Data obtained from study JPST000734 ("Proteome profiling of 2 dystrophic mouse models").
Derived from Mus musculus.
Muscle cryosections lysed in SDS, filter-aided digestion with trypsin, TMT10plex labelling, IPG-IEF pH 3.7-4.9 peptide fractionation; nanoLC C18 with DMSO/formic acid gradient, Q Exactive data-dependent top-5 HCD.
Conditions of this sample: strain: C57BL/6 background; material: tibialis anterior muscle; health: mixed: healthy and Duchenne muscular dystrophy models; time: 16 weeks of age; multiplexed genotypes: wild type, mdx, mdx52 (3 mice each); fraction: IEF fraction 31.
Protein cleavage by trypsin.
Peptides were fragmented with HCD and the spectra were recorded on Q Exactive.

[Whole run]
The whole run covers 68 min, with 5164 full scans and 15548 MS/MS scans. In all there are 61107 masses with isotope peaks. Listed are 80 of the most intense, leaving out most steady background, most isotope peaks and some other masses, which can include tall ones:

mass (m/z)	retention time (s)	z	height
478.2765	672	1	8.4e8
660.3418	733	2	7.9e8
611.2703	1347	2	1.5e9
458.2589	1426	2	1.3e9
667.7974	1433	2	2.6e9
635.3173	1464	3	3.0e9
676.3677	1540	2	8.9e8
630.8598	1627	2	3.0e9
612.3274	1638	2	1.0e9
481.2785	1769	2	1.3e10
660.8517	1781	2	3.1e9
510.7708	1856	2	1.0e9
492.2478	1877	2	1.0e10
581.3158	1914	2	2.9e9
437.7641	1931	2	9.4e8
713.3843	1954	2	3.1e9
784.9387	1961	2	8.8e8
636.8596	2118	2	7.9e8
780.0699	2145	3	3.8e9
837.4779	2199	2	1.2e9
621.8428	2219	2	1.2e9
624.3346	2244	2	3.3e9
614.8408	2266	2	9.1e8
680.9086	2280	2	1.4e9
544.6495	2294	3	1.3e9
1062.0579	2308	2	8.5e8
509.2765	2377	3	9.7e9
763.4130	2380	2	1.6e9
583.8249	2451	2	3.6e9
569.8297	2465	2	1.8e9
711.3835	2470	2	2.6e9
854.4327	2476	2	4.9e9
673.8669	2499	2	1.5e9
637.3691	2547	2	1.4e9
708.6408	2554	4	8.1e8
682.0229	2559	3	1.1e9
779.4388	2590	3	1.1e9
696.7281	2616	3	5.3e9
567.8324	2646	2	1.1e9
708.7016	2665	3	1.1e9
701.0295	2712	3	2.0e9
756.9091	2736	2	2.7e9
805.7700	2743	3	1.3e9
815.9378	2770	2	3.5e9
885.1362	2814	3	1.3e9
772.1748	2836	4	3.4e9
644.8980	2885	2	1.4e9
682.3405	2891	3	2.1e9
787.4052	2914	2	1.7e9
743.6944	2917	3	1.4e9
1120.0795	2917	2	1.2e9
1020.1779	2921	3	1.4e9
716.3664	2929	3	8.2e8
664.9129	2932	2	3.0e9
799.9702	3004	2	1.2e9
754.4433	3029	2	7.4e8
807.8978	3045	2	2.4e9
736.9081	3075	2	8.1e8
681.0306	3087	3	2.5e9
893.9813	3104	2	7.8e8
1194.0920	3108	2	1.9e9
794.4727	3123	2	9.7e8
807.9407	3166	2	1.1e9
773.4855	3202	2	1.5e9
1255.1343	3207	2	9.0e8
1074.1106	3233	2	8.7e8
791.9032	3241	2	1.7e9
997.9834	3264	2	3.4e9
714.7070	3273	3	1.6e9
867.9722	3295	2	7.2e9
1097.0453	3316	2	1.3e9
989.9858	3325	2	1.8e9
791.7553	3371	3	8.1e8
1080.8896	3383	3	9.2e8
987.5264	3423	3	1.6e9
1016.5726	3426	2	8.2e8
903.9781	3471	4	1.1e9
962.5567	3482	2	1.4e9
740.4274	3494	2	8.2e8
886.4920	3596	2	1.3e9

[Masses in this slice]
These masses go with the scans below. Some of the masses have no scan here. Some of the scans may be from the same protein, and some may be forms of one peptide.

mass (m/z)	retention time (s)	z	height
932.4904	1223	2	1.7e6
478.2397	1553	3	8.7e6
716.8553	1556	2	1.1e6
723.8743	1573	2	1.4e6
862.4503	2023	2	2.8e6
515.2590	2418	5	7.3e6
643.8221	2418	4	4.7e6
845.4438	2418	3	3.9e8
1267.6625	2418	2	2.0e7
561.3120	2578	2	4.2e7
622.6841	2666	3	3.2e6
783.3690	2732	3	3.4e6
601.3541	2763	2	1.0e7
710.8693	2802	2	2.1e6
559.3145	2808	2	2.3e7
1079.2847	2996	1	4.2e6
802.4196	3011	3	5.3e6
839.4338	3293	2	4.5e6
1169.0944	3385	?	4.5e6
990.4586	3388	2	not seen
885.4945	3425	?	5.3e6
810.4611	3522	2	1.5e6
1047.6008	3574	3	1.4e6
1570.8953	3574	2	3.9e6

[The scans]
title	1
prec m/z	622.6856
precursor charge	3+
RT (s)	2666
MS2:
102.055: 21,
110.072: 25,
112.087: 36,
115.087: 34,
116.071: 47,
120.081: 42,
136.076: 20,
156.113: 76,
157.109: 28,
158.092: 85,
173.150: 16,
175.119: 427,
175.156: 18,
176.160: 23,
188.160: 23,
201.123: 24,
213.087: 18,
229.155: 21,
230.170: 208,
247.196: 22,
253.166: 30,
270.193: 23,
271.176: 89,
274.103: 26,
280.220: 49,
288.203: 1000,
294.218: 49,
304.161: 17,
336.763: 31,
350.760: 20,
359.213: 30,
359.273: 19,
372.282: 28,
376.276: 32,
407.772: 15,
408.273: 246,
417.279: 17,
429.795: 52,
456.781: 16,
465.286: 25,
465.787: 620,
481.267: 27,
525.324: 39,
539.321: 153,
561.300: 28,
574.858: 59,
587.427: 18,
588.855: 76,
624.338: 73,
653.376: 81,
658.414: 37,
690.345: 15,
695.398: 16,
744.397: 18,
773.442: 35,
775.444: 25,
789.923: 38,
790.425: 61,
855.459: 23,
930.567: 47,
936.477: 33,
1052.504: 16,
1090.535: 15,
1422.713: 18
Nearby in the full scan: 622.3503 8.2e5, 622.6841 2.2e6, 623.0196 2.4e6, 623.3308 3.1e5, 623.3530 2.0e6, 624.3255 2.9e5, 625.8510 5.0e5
Peptide candidates:
#1 [TMT6plex]-K[TMT6plex]LDDFVETGDIR (confidence 99%)
Source protein: Lysosome membrane protein 2 (Scarb2, O35114)
Fragment ions:
immonium E	102.06
immonium R-17	112.09
immonium F	120.08
y1-18	157.11
y1-17	158.09
y1	175.12
intact tag	230.17
y2-18	270.19
y2-17	271.18
int TGD	274.10
y2	288.20
b1^2	294.22
b2^2	350.76
b3^2	408.27
b4-18^2	456.78
b4^2	465.79
b5^2	539.32
y5	561.30
b1	587.43
b6^2	588.86
b7^2	653.38
y6	690.35
b10^2	789.92
b10^2 M+1	790.43
b4	930.57
y8	936.48

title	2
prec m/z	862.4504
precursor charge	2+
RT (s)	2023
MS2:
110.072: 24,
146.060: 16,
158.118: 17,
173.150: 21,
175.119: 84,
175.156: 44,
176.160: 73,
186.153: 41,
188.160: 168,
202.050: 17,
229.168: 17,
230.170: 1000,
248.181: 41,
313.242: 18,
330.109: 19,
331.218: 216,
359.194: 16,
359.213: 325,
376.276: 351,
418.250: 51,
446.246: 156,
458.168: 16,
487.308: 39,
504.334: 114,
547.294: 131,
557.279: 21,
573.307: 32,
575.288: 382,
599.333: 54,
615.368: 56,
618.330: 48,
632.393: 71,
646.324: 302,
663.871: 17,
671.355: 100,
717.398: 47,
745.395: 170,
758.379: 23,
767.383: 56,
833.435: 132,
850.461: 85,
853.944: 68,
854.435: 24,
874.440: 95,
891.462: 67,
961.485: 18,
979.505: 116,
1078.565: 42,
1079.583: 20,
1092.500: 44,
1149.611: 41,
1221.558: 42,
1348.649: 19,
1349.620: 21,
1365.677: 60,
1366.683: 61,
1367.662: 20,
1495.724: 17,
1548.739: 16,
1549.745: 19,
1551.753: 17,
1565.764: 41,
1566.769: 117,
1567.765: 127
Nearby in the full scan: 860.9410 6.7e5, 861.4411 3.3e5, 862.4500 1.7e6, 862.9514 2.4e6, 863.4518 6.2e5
Peptide candidates:
#1 [TMT6plex]-ESEAVEW[Dioxidation]QQK[TMT6plex] (confidence 90%)
Source protein: Moesin (Msn, P26041)
Fragment ions:
intact tag	230.17
a1	331.22
b1	359.21
y1	376.28
a2	418.25
b2	446.25
y2-17	487.31
y2	504.33
a3	547.29
b3-18	557.28
b3	575.29
y3-17	615.37
a4	618.33
y3	632.39
b4	646.32
a5	717.40
b5	745.40
y4-17	833.44
y4	850.46
precursor-17^2	853.94
b6	874.44
y5-18	961.49
y5	979.51
y6	1078.57
b7	1092.50
y7	1149.61
y9	1365.68
y9 M+1	1366.68

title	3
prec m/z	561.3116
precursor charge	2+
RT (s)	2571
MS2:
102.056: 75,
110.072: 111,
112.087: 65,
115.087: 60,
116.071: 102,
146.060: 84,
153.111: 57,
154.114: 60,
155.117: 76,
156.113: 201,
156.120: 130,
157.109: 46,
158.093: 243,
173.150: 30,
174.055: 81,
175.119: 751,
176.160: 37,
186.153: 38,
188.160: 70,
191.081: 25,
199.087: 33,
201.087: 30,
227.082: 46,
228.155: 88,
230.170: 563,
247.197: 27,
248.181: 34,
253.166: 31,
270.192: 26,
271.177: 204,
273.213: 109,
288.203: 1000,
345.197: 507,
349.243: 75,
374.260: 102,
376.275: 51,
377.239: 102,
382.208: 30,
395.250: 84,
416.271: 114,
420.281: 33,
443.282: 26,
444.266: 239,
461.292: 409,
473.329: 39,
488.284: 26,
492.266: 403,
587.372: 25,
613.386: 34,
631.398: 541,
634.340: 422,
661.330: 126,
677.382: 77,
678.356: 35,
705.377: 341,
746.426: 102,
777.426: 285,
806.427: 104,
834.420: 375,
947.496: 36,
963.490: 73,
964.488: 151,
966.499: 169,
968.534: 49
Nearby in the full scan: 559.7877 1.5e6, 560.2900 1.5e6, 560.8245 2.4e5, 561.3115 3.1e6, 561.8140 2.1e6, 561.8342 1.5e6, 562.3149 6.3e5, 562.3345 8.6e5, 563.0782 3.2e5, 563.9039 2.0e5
Peptide candidates:
#1 [TMT6plex]-DVW[Trp->Kynurenin]AELR (confidence 90%)
Source protein: Carnitine O-palmitoyltransferase 2, mitochondrial (Cpt2, P52825)
Fragment ions:
immonium E	102.06
immonium R-17	112.09
y1-18	157.11
y1-17	158.09
y1	175.12
int AE	201.09
intact tag	230.17
y2-18	270.19
y2-17	271.18
y2	288.20
b1	345.20
a2	416.27
b2	444.27
y4	488.28
b3	634.34
y5-17	661.33
a4	677.38
y5	678.36
b4	705.38
y6	777.43
a5	806.43
b5	834.42
b6	947.50

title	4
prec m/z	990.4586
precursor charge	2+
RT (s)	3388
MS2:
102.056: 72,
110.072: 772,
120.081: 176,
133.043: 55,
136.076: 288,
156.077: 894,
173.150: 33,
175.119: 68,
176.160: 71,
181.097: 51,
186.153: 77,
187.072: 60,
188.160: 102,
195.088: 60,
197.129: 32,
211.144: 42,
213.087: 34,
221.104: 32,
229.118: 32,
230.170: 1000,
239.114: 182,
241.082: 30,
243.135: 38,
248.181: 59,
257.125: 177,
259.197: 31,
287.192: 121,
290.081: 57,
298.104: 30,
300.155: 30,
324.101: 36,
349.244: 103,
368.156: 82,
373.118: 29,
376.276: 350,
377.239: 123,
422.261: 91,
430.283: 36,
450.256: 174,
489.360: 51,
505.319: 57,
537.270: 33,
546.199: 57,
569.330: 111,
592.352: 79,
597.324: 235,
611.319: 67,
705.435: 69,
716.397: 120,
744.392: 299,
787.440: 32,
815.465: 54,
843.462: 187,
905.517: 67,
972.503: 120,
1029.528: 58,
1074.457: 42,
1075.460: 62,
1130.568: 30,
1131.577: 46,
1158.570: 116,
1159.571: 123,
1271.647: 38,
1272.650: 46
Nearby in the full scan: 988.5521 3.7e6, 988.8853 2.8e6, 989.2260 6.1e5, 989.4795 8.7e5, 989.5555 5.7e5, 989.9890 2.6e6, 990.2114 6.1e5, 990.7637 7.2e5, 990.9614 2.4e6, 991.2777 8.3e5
Peptide candidates:
#1 [TMT6plex]-GYFFVEGELYC[Carbamidomethyl]ETH (confidence 99%)
Source protein: PDZ and LIM domain protein 3 (Pdlim3, A0A1B0GSX6)
Fragment ions:
immonium E	102.06
immonium H	110.07
immonium F	120.08
immonium C(cam)	133.04
immonium Y	136.08
y1	156.08
int EG	187.07
int VE	229.12
intact tag	230.17
y2-18	239.11
int EL	243.14
y2	257.13
a1	259.20
b1	287.19
int C[Carbamidomethyl]E	290.08
int GEL	300.16
int YC[Carbamidomethyl]	324.10
y3-18	368.16
a2	422.26
b2	450.26
y4	546.20
a3	569.33
b3	597.32
a4	716.40
b4	744.39
a5	815.47
b5	843.46
b6	972.50
b7	1029.53
a8	1130.57
b8	1158.57
b8 M+1	1159.57
b9	1271.65
b9 M+1	1272.65

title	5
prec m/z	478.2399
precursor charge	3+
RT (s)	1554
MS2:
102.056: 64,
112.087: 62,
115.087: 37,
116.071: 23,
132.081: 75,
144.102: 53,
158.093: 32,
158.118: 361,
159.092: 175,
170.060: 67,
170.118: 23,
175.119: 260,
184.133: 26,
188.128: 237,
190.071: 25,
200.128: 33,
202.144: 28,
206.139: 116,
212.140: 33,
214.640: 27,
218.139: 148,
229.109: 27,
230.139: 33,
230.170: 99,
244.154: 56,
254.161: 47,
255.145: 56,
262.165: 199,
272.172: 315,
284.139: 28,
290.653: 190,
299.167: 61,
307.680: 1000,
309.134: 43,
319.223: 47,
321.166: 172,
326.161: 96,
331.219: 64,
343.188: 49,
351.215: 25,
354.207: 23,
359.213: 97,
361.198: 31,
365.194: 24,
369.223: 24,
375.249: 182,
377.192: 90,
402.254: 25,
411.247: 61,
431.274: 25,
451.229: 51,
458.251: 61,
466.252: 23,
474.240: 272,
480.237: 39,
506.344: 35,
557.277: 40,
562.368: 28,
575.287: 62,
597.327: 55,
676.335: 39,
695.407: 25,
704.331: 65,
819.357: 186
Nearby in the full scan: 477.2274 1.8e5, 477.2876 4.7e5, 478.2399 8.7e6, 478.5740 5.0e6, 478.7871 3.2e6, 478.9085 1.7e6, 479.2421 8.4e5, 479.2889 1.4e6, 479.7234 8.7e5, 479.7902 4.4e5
Peptide candidates:
#1 [TMT6plex]-EDTEDWRPR (confidence 99%)
Source protein: PDZ and LIM domain protein 5 (Pdlim5, Q8CI51) (or a close relative)
Fragment ions:
immonium E	102.06
immonium R-17	112.09
y1-17	158.09
immonium W	159.09
y1	175.12
y3^2	214.64
intact tag	230.17
y2-18	254.16
y2-17	255.15
y2	272.17
y4-17^2	299.17
y4^2	307.68
a1	331.22
int WR	343.19
b1	359.21
y5^2	365.19
y3-17	411.25
b2	474.24
y7^2	480.24
b3-18	557.28
b3	575.29
y4-17	597.33
a4	676.34
b4	704.33
b5	819.36

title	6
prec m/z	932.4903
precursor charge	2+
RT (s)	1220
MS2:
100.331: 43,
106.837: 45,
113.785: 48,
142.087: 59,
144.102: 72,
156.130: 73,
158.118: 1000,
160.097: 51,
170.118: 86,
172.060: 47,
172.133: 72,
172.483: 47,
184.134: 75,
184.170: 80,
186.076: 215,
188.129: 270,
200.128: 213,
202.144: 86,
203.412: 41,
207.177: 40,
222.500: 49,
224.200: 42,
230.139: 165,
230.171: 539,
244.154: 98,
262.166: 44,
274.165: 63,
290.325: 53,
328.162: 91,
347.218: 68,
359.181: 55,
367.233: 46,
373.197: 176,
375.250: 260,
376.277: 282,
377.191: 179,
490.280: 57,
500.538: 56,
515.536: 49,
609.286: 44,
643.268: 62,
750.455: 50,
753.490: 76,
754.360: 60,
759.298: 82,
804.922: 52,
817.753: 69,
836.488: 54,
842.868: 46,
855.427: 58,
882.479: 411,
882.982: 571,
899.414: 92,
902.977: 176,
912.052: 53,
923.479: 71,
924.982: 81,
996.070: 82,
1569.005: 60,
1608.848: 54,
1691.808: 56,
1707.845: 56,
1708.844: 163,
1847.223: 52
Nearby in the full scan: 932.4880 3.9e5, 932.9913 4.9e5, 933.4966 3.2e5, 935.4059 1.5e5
Peptide candidates: unknown

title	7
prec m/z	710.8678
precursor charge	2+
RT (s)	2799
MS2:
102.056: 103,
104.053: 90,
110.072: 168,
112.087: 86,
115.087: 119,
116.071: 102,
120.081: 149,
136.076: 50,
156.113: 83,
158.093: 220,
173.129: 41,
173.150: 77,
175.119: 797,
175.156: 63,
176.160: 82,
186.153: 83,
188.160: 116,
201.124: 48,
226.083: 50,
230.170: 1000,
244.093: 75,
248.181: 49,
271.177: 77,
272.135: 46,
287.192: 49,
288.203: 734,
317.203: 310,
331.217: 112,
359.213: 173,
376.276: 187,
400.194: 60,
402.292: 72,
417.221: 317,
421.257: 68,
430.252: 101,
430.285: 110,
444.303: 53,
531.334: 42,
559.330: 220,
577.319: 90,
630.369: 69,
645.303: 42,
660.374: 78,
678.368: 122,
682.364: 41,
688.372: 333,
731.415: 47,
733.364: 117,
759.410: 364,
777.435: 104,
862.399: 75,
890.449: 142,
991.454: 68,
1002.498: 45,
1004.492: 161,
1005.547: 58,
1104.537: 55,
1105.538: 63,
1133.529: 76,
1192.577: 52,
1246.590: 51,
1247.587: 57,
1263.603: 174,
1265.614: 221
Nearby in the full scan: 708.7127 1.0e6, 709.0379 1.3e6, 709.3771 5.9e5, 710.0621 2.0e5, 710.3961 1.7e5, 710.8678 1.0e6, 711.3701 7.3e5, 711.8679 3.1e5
Peptide candidates:
#1 [TMT6plex]-SIEEAMNEIR (confidence 99%)
Source protein: Sperm-associated antigen 7 (Spag7, Q7TNE3)
Fragment ions:
immonium E	102.06
immonium M	104.05
immonium R-17	112.09
y1-17	158.09
y1	175.12
int NE-18	226.08
intact tag	230.17
int NE	244.09
y2-17	271.18
y2	288.20
b1	317.20
a2	402.29
b2	430.29
a3	531.33
b3	559.33
y5-17	645.30
a4	660.37
b4	688.37
a5	731.42
y6	733.36
b5	759.41
b6	890.45
y8	991.45
b7	1004.49
y9	1104.54
a8	1105.54
b8	1133.53

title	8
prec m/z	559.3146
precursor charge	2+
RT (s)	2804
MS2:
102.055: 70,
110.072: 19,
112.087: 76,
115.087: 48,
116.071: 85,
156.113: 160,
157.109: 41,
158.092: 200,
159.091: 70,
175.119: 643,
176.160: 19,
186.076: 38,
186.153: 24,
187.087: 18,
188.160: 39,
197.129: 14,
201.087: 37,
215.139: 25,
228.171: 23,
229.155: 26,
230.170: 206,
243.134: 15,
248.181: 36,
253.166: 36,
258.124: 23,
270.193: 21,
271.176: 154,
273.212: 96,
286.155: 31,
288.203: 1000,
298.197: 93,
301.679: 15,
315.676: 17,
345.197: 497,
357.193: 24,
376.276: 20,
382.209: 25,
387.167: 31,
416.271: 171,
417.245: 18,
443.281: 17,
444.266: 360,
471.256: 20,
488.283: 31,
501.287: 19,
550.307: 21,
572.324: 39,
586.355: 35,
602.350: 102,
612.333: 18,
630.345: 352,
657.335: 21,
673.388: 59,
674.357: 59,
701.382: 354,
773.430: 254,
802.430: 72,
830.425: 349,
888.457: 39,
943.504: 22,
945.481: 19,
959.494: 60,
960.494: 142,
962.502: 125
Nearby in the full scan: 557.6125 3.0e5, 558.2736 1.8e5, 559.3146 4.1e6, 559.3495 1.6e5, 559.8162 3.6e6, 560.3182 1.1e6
Relative to scan 3, the neutral mass is about 3.99 Da lighter. Shared peaks include that scan's b1, b2, y1, y2 and y4. Moved by the same mass: scan 3's b3 to 630.35, b4 to 701.38, b5 to 830.43, b6 to 943.50, y5 to 674.36.
Peptide candidates:
#1 [TMT6plex]-DVWAELR (confidence 99%)
Source protein: Carnitine O-palmitoyltransferase 2, mitochondrial (Cpt2, P52825)
Fragment ions:
immonium E	102.06
immonium R-17	112.09
y1-18	157.11
y1-17	158.09
immonium W	159.09
y1	175.12
int AE	201.09
int EL-28	215.14
intact tag	230.17
int EL	243.13
int WA	258.12
y2-18	270.19
y2-17	271.18
int VW	286.16
y2	288.20
b1	345.20
int VWA	357.19
int WAE	387.17
a2	416.27
y3	417.25
b2	444.27
y4-17	471.26
y4	488.28
precursor-18^2	550.31
a3	602.35
b3-18	612.33
b3	630.35
y5-17	657.34
a4	673.39
y5	674.36
b4	701.38
y6	773.43
a5	802.43
b5	830.43
b6	943.50

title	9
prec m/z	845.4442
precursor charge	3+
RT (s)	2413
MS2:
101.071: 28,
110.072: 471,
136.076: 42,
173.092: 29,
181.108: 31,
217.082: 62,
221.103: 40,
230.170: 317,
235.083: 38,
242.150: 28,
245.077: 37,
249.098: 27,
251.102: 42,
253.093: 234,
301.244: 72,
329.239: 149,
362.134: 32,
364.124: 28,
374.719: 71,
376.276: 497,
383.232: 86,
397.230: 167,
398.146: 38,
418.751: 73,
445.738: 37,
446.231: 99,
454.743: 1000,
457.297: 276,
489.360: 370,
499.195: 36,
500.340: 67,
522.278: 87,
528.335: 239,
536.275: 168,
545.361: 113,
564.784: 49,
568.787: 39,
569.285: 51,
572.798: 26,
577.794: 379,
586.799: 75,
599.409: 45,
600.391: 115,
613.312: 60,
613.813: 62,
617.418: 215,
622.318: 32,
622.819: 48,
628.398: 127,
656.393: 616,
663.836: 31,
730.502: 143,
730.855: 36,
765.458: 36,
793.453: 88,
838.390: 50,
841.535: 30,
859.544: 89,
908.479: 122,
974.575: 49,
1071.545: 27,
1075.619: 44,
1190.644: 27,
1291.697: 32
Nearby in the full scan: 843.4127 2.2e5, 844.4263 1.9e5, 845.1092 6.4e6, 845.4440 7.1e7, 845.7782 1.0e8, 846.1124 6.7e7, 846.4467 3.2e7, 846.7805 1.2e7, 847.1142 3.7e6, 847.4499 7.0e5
Peptide candidates:
#1 [TMT6plex]-VQAQHDYTATDTDELQLK[TMT6plex] (confidence 99%)
Source protein: Myc box-dependent-interacting protein 1 (Bin1, O08539)
Fragment ions:
immonium Q	101.07
immonium H	110.07
immonium Y	136.08
int TA	173.09
int TD	217.08
intact tag	230.17
int LQ	242.15
int DE	245.08
int HD	253.09
a1	301.24
b1	329.24
y1	376.28
b5^2	397.23
b6-18^2	445.74
b6-17^2	446.23
b6^2	454.74
b2	457.30
y2	489.36
a3	500.34
b3	528.34
b7^2	536.28
b8-18^2	577.79
b8^2	586.80
y3-18	599.41
y3-17	600.39
b9-18^2	613.31
b9-18^2 M+1	613.81
y3	617.42
b9^2	622.32
b9^2 M+1	622.82
a4	628.40
b4	656.39
b10-18^2	663.84
y4	730.50
a5	765.46
b5	793.45
b13^2	838.39
y5-18	841.54
y5	859.54
b6	908.48
y6	974.58
b7	1071.55
y7	1075.62
y8	1190.64
y9	1291.70

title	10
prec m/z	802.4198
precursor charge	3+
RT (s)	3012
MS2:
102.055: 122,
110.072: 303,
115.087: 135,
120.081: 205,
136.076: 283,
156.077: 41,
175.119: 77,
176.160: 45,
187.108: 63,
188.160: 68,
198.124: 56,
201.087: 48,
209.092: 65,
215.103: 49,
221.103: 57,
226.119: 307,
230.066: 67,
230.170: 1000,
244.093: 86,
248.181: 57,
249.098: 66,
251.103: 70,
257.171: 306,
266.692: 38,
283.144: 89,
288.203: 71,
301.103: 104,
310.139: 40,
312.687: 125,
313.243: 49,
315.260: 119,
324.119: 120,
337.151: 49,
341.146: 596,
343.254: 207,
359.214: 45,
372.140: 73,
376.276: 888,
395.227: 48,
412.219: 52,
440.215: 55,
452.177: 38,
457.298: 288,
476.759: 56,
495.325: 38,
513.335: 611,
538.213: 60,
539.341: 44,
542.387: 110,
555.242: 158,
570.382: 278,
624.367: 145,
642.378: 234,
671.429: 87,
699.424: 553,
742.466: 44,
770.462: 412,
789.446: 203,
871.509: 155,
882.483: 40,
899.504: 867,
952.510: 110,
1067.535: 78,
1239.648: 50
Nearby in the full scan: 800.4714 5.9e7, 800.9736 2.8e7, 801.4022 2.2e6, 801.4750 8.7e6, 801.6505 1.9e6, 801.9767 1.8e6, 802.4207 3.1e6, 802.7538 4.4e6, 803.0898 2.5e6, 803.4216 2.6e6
Peptide candidates:
#1 [TMT6plex]-INLEAEPQDVN[Deamidated]YFEHK[TMT6plex] (confidence 99%)
Source protein: PDZ and LIM domain protein 3 (Pdlim3, A0A1B0GSX6)
Fragment ions:
immonium E	102.06
immonium H	110.07
immonium F	120.08
immonium Y	136.08
int DV-28	187.11
int PQ-28	198.12
int EA	201.09
int DV	215.10
int PQ	226.12
intact tag	230.17
int QD	244.09
y2^2	257.17
y3-18^2	312.69
a1	315.26
int PQD	341.15
b1	343.25
y1	376.28
y4^2	395.23
int PQDV	440.22
b2	457.30
y5^2	476.76
y2-18	495.33
y2	513.34
a3	542.39
int PQDVN[Deamidated]	555.24
b3	570.38
y3-18	624.37
y3	642.38
a4	671.43
b4	699.42
a5	742.47
b5	770.46
y4	789.45
a6	871.51
b6-17	882.48
b6	899.50
y5	952.51
y6	1067.54
b9	1239.65

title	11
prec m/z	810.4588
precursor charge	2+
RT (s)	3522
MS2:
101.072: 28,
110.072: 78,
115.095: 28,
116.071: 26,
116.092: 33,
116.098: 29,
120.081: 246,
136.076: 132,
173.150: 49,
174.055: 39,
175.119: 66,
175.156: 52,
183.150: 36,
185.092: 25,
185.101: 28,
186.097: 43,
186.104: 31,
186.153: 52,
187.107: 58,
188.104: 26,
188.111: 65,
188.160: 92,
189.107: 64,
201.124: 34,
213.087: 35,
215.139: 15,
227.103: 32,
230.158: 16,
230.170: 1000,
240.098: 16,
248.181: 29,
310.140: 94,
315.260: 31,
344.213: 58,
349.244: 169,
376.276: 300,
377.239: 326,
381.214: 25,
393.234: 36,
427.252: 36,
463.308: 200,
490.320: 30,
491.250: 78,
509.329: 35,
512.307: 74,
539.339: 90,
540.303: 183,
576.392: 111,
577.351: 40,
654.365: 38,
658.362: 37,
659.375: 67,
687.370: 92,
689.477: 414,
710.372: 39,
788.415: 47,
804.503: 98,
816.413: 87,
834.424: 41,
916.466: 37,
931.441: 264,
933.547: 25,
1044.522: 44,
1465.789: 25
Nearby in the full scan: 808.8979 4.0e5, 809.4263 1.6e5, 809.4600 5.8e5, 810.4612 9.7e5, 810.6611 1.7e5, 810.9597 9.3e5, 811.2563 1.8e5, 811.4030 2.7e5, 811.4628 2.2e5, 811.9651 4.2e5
Peptide candidates:
#1 [TMT6plex]-FYFEN[Deamidated]LLSK[TMT6plex] (confidence 99%)
Source protein: Calcium/calmodulin-dependent protein kinase type II subunit gamma (Camk2g, Q923T9)
Fragment ions:
immonium F	120.08
immonium Y	136.08
int LS	201.12
intact tag	230.17
a1	349.24
y1	376.28
b1	377.24
y2	463.31
a2	512.31
b2	540.30
y3	576.39
a3	659.38
b3	687.37
y4	689.48
a4	788.42
y5	804.50
b4	816.41
b5	931.44
y6	933.55
b6	1044.52

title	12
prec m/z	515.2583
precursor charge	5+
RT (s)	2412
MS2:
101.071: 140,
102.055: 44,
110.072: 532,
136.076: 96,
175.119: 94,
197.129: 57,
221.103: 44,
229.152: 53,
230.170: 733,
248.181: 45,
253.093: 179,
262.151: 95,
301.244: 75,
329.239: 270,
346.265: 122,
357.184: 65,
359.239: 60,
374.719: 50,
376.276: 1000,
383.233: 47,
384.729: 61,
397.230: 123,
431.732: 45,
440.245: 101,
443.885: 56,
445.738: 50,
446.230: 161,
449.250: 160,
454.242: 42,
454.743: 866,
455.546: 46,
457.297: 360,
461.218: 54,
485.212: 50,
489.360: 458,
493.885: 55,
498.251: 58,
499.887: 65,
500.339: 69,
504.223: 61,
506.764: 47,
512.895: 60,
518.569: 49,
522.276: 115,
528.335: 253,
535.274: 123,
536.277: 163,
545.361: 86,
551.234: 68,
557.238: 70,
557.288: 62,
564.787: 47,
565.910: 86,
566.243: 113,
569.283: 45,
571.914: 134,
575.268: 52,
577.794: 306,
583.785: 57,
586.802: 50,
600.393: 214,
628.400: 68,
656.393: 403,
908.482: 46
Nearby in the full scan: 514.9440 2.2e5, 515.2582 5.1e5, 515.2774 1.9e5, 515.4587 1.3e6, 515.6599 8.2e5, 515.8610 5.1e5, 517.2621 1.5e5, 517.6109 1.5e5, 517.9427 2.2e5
Compared with scan 9, this peptide measures about 37.94 Da heavier. Recurring here: scan 9's b4, b5^2, b6, b6^2, b7^2, b8^2, y1 and y2.
Peptide candidates:
#1 [TMT6plex]-VQAQHDYTATDTDELQLK[TMT6plex], carrying a calcium ion in place of two protons (+37.947 Da) at an undetermined site (confidence 90%)
Source protein: Myc box-dependent-interacting protein 1 (Bin1, O08539)
Fragment ions:
immonium Q	101.07
immonium H	110.07
immonium Y	136.08
intact tag	230.17
int HD	253.09
a1	301.24
b1	329.24
y1	376.28
b5^2	397.23
y5-18^2	440.25
b6-18^2	445.74
b6-17^2	446.23
y5^2	449.25
b6^2	454.74
b2	457.30
y2	489.36
y6-17^2	498.25
a3	500.34
y6^2	506.76
b3	528.34
b7^2	536.28
y7^2	557.29
b8-18^2	577.79
b8^2	586.80
y3-17	600.39
a4	628.40
b4	656.39
b6	908.48

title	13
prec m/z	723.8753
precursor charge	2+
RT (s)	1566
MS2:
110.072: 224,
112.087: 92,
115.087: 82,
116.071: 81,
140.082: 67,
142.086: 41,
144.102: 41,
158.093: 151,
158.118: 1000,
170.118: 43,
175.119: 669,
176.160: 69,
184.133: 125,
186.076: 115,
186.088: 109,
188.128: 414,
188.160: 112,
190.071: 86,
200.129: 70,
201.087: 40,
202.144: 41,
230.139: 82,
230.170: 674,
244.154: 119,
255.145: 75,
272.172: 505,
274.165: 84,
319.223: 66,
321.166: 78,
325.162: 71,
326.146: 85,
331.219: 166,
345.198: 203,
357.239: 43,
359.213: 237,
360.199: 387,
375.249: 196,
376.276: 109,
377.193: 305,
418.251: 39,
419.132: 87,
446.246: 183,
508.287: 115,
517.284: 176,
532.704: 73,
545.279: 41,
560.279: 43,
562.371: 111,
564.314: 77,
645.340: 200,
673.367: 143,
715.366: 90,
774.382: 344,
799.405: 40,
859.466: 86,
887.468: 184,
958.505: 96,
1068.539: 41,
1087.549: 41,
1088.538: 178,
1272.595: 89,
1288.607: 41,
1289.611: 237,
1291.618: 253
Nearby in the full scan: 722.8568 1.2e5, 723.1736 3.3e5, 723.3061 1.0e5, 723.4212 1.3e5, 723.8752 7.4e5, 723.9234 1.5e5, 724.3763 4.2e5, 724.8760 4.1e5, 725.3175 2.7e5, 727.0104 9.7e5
Peptide candidates:
#1 [TMT6plex]-ESAQELAEGQR (confidence 99%)
Source protein: PDZ and LIM domain protein 5 (Pdlim5, Q8CI51)
Fragment ions:
immonium R-17	112.09
y1-17	158.09
y1	175.12
intact tag	230.17
a1	331.22
b1	359.21
y3	360.20
a2	418.25
b2	446.25
b3	517.28
y5	560.28
b4	645.34
y6	673.37
precursor-17^2	715.37
b5	774.38
b6	887.47
b7	958.51
b8	1087.55
y10	1088.54

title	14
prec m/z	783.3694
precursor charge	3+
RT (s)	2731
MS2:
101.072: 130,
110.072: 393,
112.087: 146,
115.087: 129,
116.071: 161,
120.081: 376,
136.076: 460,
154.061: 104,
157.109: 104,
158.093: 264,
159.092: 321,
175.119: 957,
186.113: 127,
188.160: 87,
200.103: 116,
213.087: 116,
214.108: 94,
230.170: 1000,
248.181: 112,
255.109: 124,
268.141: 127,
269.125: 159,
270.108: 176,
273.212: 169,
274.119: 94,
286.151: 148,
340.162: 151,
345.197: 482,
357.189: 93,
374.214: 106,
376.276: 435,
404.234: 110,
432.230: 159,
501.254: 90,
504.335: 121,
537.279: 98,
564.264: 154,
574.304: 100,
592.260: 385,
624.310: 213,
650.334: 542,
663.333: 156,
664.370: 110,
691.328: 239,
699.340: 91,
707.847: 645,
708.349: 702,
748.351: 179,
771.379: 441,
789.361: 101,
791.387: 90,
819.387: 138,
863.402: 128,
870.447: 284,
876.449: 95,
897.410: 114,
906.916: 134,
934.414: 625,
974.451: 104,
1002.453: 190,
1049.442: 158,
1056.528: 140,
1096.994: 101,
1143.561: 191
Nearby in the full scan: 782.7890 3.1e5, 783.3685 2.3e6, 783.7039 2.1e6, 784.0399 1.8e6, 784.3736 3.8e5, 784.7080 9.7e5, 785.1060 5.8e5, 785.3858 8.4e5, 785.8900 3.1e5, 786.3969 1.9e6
Peptide candidates:
#1 [TMT6plex]-DSC[Carbamidomethyl]VGADDRSWVFSYAQR (confidence 99%)
Source protein: SPRY domain-containing protein 4 (Spryd4, Q91WK1)
Fragment ions:
immonium Q	101.07
immonium R-17	112.09
immonium F	120.08
immonium Y	136.08
y1-18	157.11
y1-17	158.09
immonium W	159.09
y1	175.12
int AQ	200.10
intact tag	230.17
int SW	274.12
y2-17	286.15
b1	345.20
y3-17	357.19
y3	374.21
a2	404.23
b2	432.23
y4	537.28
a3	564.26
b3	592.26
y5	624.31
y10^2	650.33
a4	663.33
b4	691.33
y11-17^2	699.34
y11^2	707.85
y11^2 M+1	708.35
b5	748.35
y6	771.38
b12^2	789.36
a6	791.39
b6	819.39
y7	870.45
b14-18^2	897.41
b7	934.41
y17^2	1002.45
b8	1049.44
y8	1056.53
y9	1143.56

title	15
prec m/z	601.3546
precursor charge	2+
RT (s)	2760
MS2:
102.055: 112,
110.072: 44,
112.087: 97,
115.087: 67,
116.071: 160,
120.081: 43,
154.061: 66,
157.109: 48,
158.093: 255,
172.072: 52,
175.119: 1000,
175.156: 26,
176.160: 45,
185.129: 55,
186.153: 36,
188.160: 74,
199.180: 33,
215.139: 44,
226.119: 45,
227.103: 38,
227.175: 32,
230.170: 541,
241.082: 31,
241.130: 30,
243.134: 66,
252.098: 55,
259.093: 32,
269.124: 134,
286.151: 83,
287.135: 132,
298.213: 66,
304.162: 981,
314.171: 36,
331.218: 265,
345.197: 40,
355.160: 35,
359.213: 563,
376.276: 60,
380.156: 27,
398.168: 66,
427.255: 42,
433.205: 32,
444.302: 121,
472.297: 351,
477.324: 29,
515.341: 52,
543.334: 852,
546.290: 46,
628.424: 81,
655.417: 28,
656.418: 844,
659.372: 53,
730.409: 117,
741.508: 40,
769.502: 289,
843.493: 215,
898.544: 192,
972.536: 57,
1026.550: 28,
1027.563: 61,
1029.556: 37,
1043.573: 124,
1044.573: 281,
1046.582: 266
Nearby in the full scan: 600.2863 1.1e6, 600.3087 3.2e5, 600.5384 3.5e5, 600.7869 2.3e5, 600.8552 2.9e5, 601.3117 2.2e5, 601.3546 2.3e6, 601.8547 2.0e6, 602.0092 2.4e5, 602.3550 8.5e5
Peptide candidates:
#1 [TMT6plex]-EIALLEER (confidence 99%)
Source protein: MAP3K7 C-terminal-like protein (Map3k7cl, P58500)
Fragment ions:
immonium E	102.06
immonium R-17	112.09
y1-18	157.11
y1-17	158.09
y1	175.12
int IA	185.13
int LL-28	199.18
int LE-28	215.14
int LL	227.18
intact tag	230.17
int EE-18	241.08
int LE	243.13
int EE	259.09
y2-18	286.15
y2-17	287.14
int IAL	298.21
y2	304.16
a1	331.22
b1	359.21
int ALLE	427.26
y3	433.21
a2	444.30
b2	472.30
a3	515.34
b3	543.33
y4	546.29
a4	628.42
b4	656.42
y5	659.37
y6	730.41
a5	741.51
b5	769.50
y7	843.49
b6	898.54

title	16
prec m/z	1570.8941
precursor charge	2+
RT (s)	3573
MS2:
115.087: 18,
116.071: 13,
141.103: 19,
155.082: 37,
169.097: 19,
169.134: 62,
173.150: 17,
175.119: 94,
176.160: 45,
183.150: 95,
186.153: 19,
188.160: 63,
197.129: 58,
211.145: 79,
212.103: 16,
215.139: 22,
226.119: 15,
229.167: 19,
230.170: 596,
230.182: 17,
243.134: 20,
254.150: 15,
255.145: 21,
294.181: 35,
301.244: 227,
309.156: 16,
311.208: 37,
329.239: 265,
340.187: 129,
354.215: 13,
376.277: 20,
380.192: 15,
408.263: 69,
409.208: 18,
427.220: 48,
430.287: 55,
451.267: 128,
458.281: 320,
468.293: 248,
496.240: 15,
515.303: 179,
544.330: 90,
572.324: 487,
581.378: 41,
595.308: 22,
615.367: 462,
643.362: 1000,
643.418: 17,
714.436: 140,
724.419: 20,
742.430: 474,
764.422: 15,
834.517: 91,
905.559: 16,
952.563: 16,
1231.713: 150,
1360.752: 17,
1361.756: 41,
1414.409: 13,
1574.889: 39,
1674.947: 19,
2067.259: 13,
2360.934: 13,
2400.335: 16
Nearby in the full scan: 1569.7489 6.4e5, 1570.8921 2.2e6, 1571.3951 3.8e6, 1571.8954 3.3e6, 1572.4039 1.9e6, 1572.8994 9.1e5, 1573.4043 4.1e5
Peptide candidates:
#1 [TMT6plex]-VEGGAVPLESSVLVTIEPAGTAPGVIPPVR (confidence 99%)
Source protein: Basement membrane-specific heparan sulfate proteoglycan core protein (Hspg2, E9PZ16)
Fragment ions:
int PA-28	141.10
int PG	155.08
int PA	169.10
int VP-28	169.13
y1	175.12
int PL-28	183.15
int VP	197.13
int PL	211.15
int TI	215.14
int PAG	226.12
intact tag	230.17
int LE	243.13
int PGV	254.15
int PPV	294.18
a1	301.24
b1	329.24
int PLE	340.19
y3-17	354.22
int PLES	427.22
a2	430.29
y4-17	451.27
b2	458.28
y4	468.29
b3	515.30
a4	544.33
b4	572.32
y5	581.38
a5	615.37
b5	643.36
a6	714.44
b6-18	724.42
b6	742.43
y8	834.52
y9	905.56
b8	952.56
y13	1231.71
y14	1360.75
y16	1574.89

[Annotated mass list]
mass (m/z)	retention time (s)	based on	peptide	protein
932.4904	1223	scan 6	unknown	-
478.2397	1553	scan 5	[TMT6plex]-EDTEDWRPR	Pdlim5 (or a close relative)
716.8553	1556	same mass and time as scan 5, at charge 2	[TMT6plex]-EDTEDWRPR	Pdlim5 (or a close relative)
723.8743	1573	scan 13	[TMT6plex]-ESAQELAEGQR	Pdlim5
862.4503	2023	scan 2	[TMT6plex]-ESEAVEW[Dioxidation]QQK[TMT6plex]	Msn
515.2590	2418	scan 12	[TMT6plex]-VQAQHDYTATDTDELQLK[TMT6plex] and a calcium ion in place of two protons (+37.947 Da), position not fixed by the fragments	Bin1
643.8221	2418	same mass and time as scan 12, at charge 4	[TMT6plex]-VQAQHDYTATDTDELQLK[TMT6plex], carrying a calcium ion in place of two protons (+37.947 Da) at an undetermined site	Bin1
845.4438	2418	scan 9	[TMT6plex]-VQAQHDYTATDTDELQLK[TMT6plex]	Bin1
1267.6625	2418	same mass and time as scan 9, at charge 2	[TMT6plex]-VQAQHDYTATDTDELQLK[TMT6plex]	Bin1
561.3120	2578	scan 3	[TMT6plex]-DVW[Trp->Kynurenin]AELR	Cpt2
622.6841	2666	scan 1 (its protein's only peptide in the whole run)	[TMT6plex]-K[TMT6plex]LDDFVETGDIR	Scarb2 (rests on one peptide)
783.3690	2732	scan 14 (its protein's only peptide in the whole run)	[TMT6plex]-DSC[Carbamidomethyl]VGADDRSWVFSYAQR	Spryd4 (rests on one peptide)
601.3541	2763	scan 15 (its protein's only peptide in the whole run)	[TMT6plex]-EIALLEER	Map3k7cl (rests on one peptide)
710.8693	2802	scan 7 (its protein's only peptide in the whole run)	[TMT6plex]-SIEEAMNEIR	Spag7 (rests on one peptide)
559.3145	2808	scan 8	[TMT6plex]-DVWAELR	Cpt2
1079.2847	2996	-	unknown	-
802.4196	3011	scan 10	[TMT6plex]-INLEAEPQDVN[Deamidated]YFEHK[TMT6plex]	Pdlim3
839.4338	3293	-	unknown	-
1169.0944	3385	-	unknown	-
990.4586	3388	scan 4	[TMT6plex]-GYFFVEGELYC[Carbamidomethyl]ETH	Pdlim3
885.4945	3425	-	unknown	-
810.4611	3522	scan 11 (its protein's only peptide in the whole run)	[TMT6plex]-FYFEN[Deamidated]LLSK[TMT6plex]	Camk2g (rests on one peptide)
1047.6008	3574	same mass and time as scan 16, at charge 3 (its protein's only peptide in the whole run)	[TMT6plex]-VEGGAVPLESSVLVTIEPAGTAPGVIPPVR	Hspg2 (rests on one peptide)
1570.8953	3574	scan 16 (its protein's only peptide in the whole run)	[TMT6plex]-VEGGAVPLESSVLVTIEPAGTAPGVIPPVR	Hspg2 (rests on one peptide)

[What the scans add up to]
- Scans 4 and 10: 2 peptides of PDZ and LIM domain protein 3 (Pdlim3, A0A1B0GSX6). These scans cover residues 103-118 and 331-344 of its 364 residues.
- Scans 5 and 13: 2 peptides of PDZ and LIM domain protein 5 (Pdlim5, Q8CI51). These scans cover residues 215-225 and 266-274 of its 591 residues. 1 of the peptides could also come from a close relative.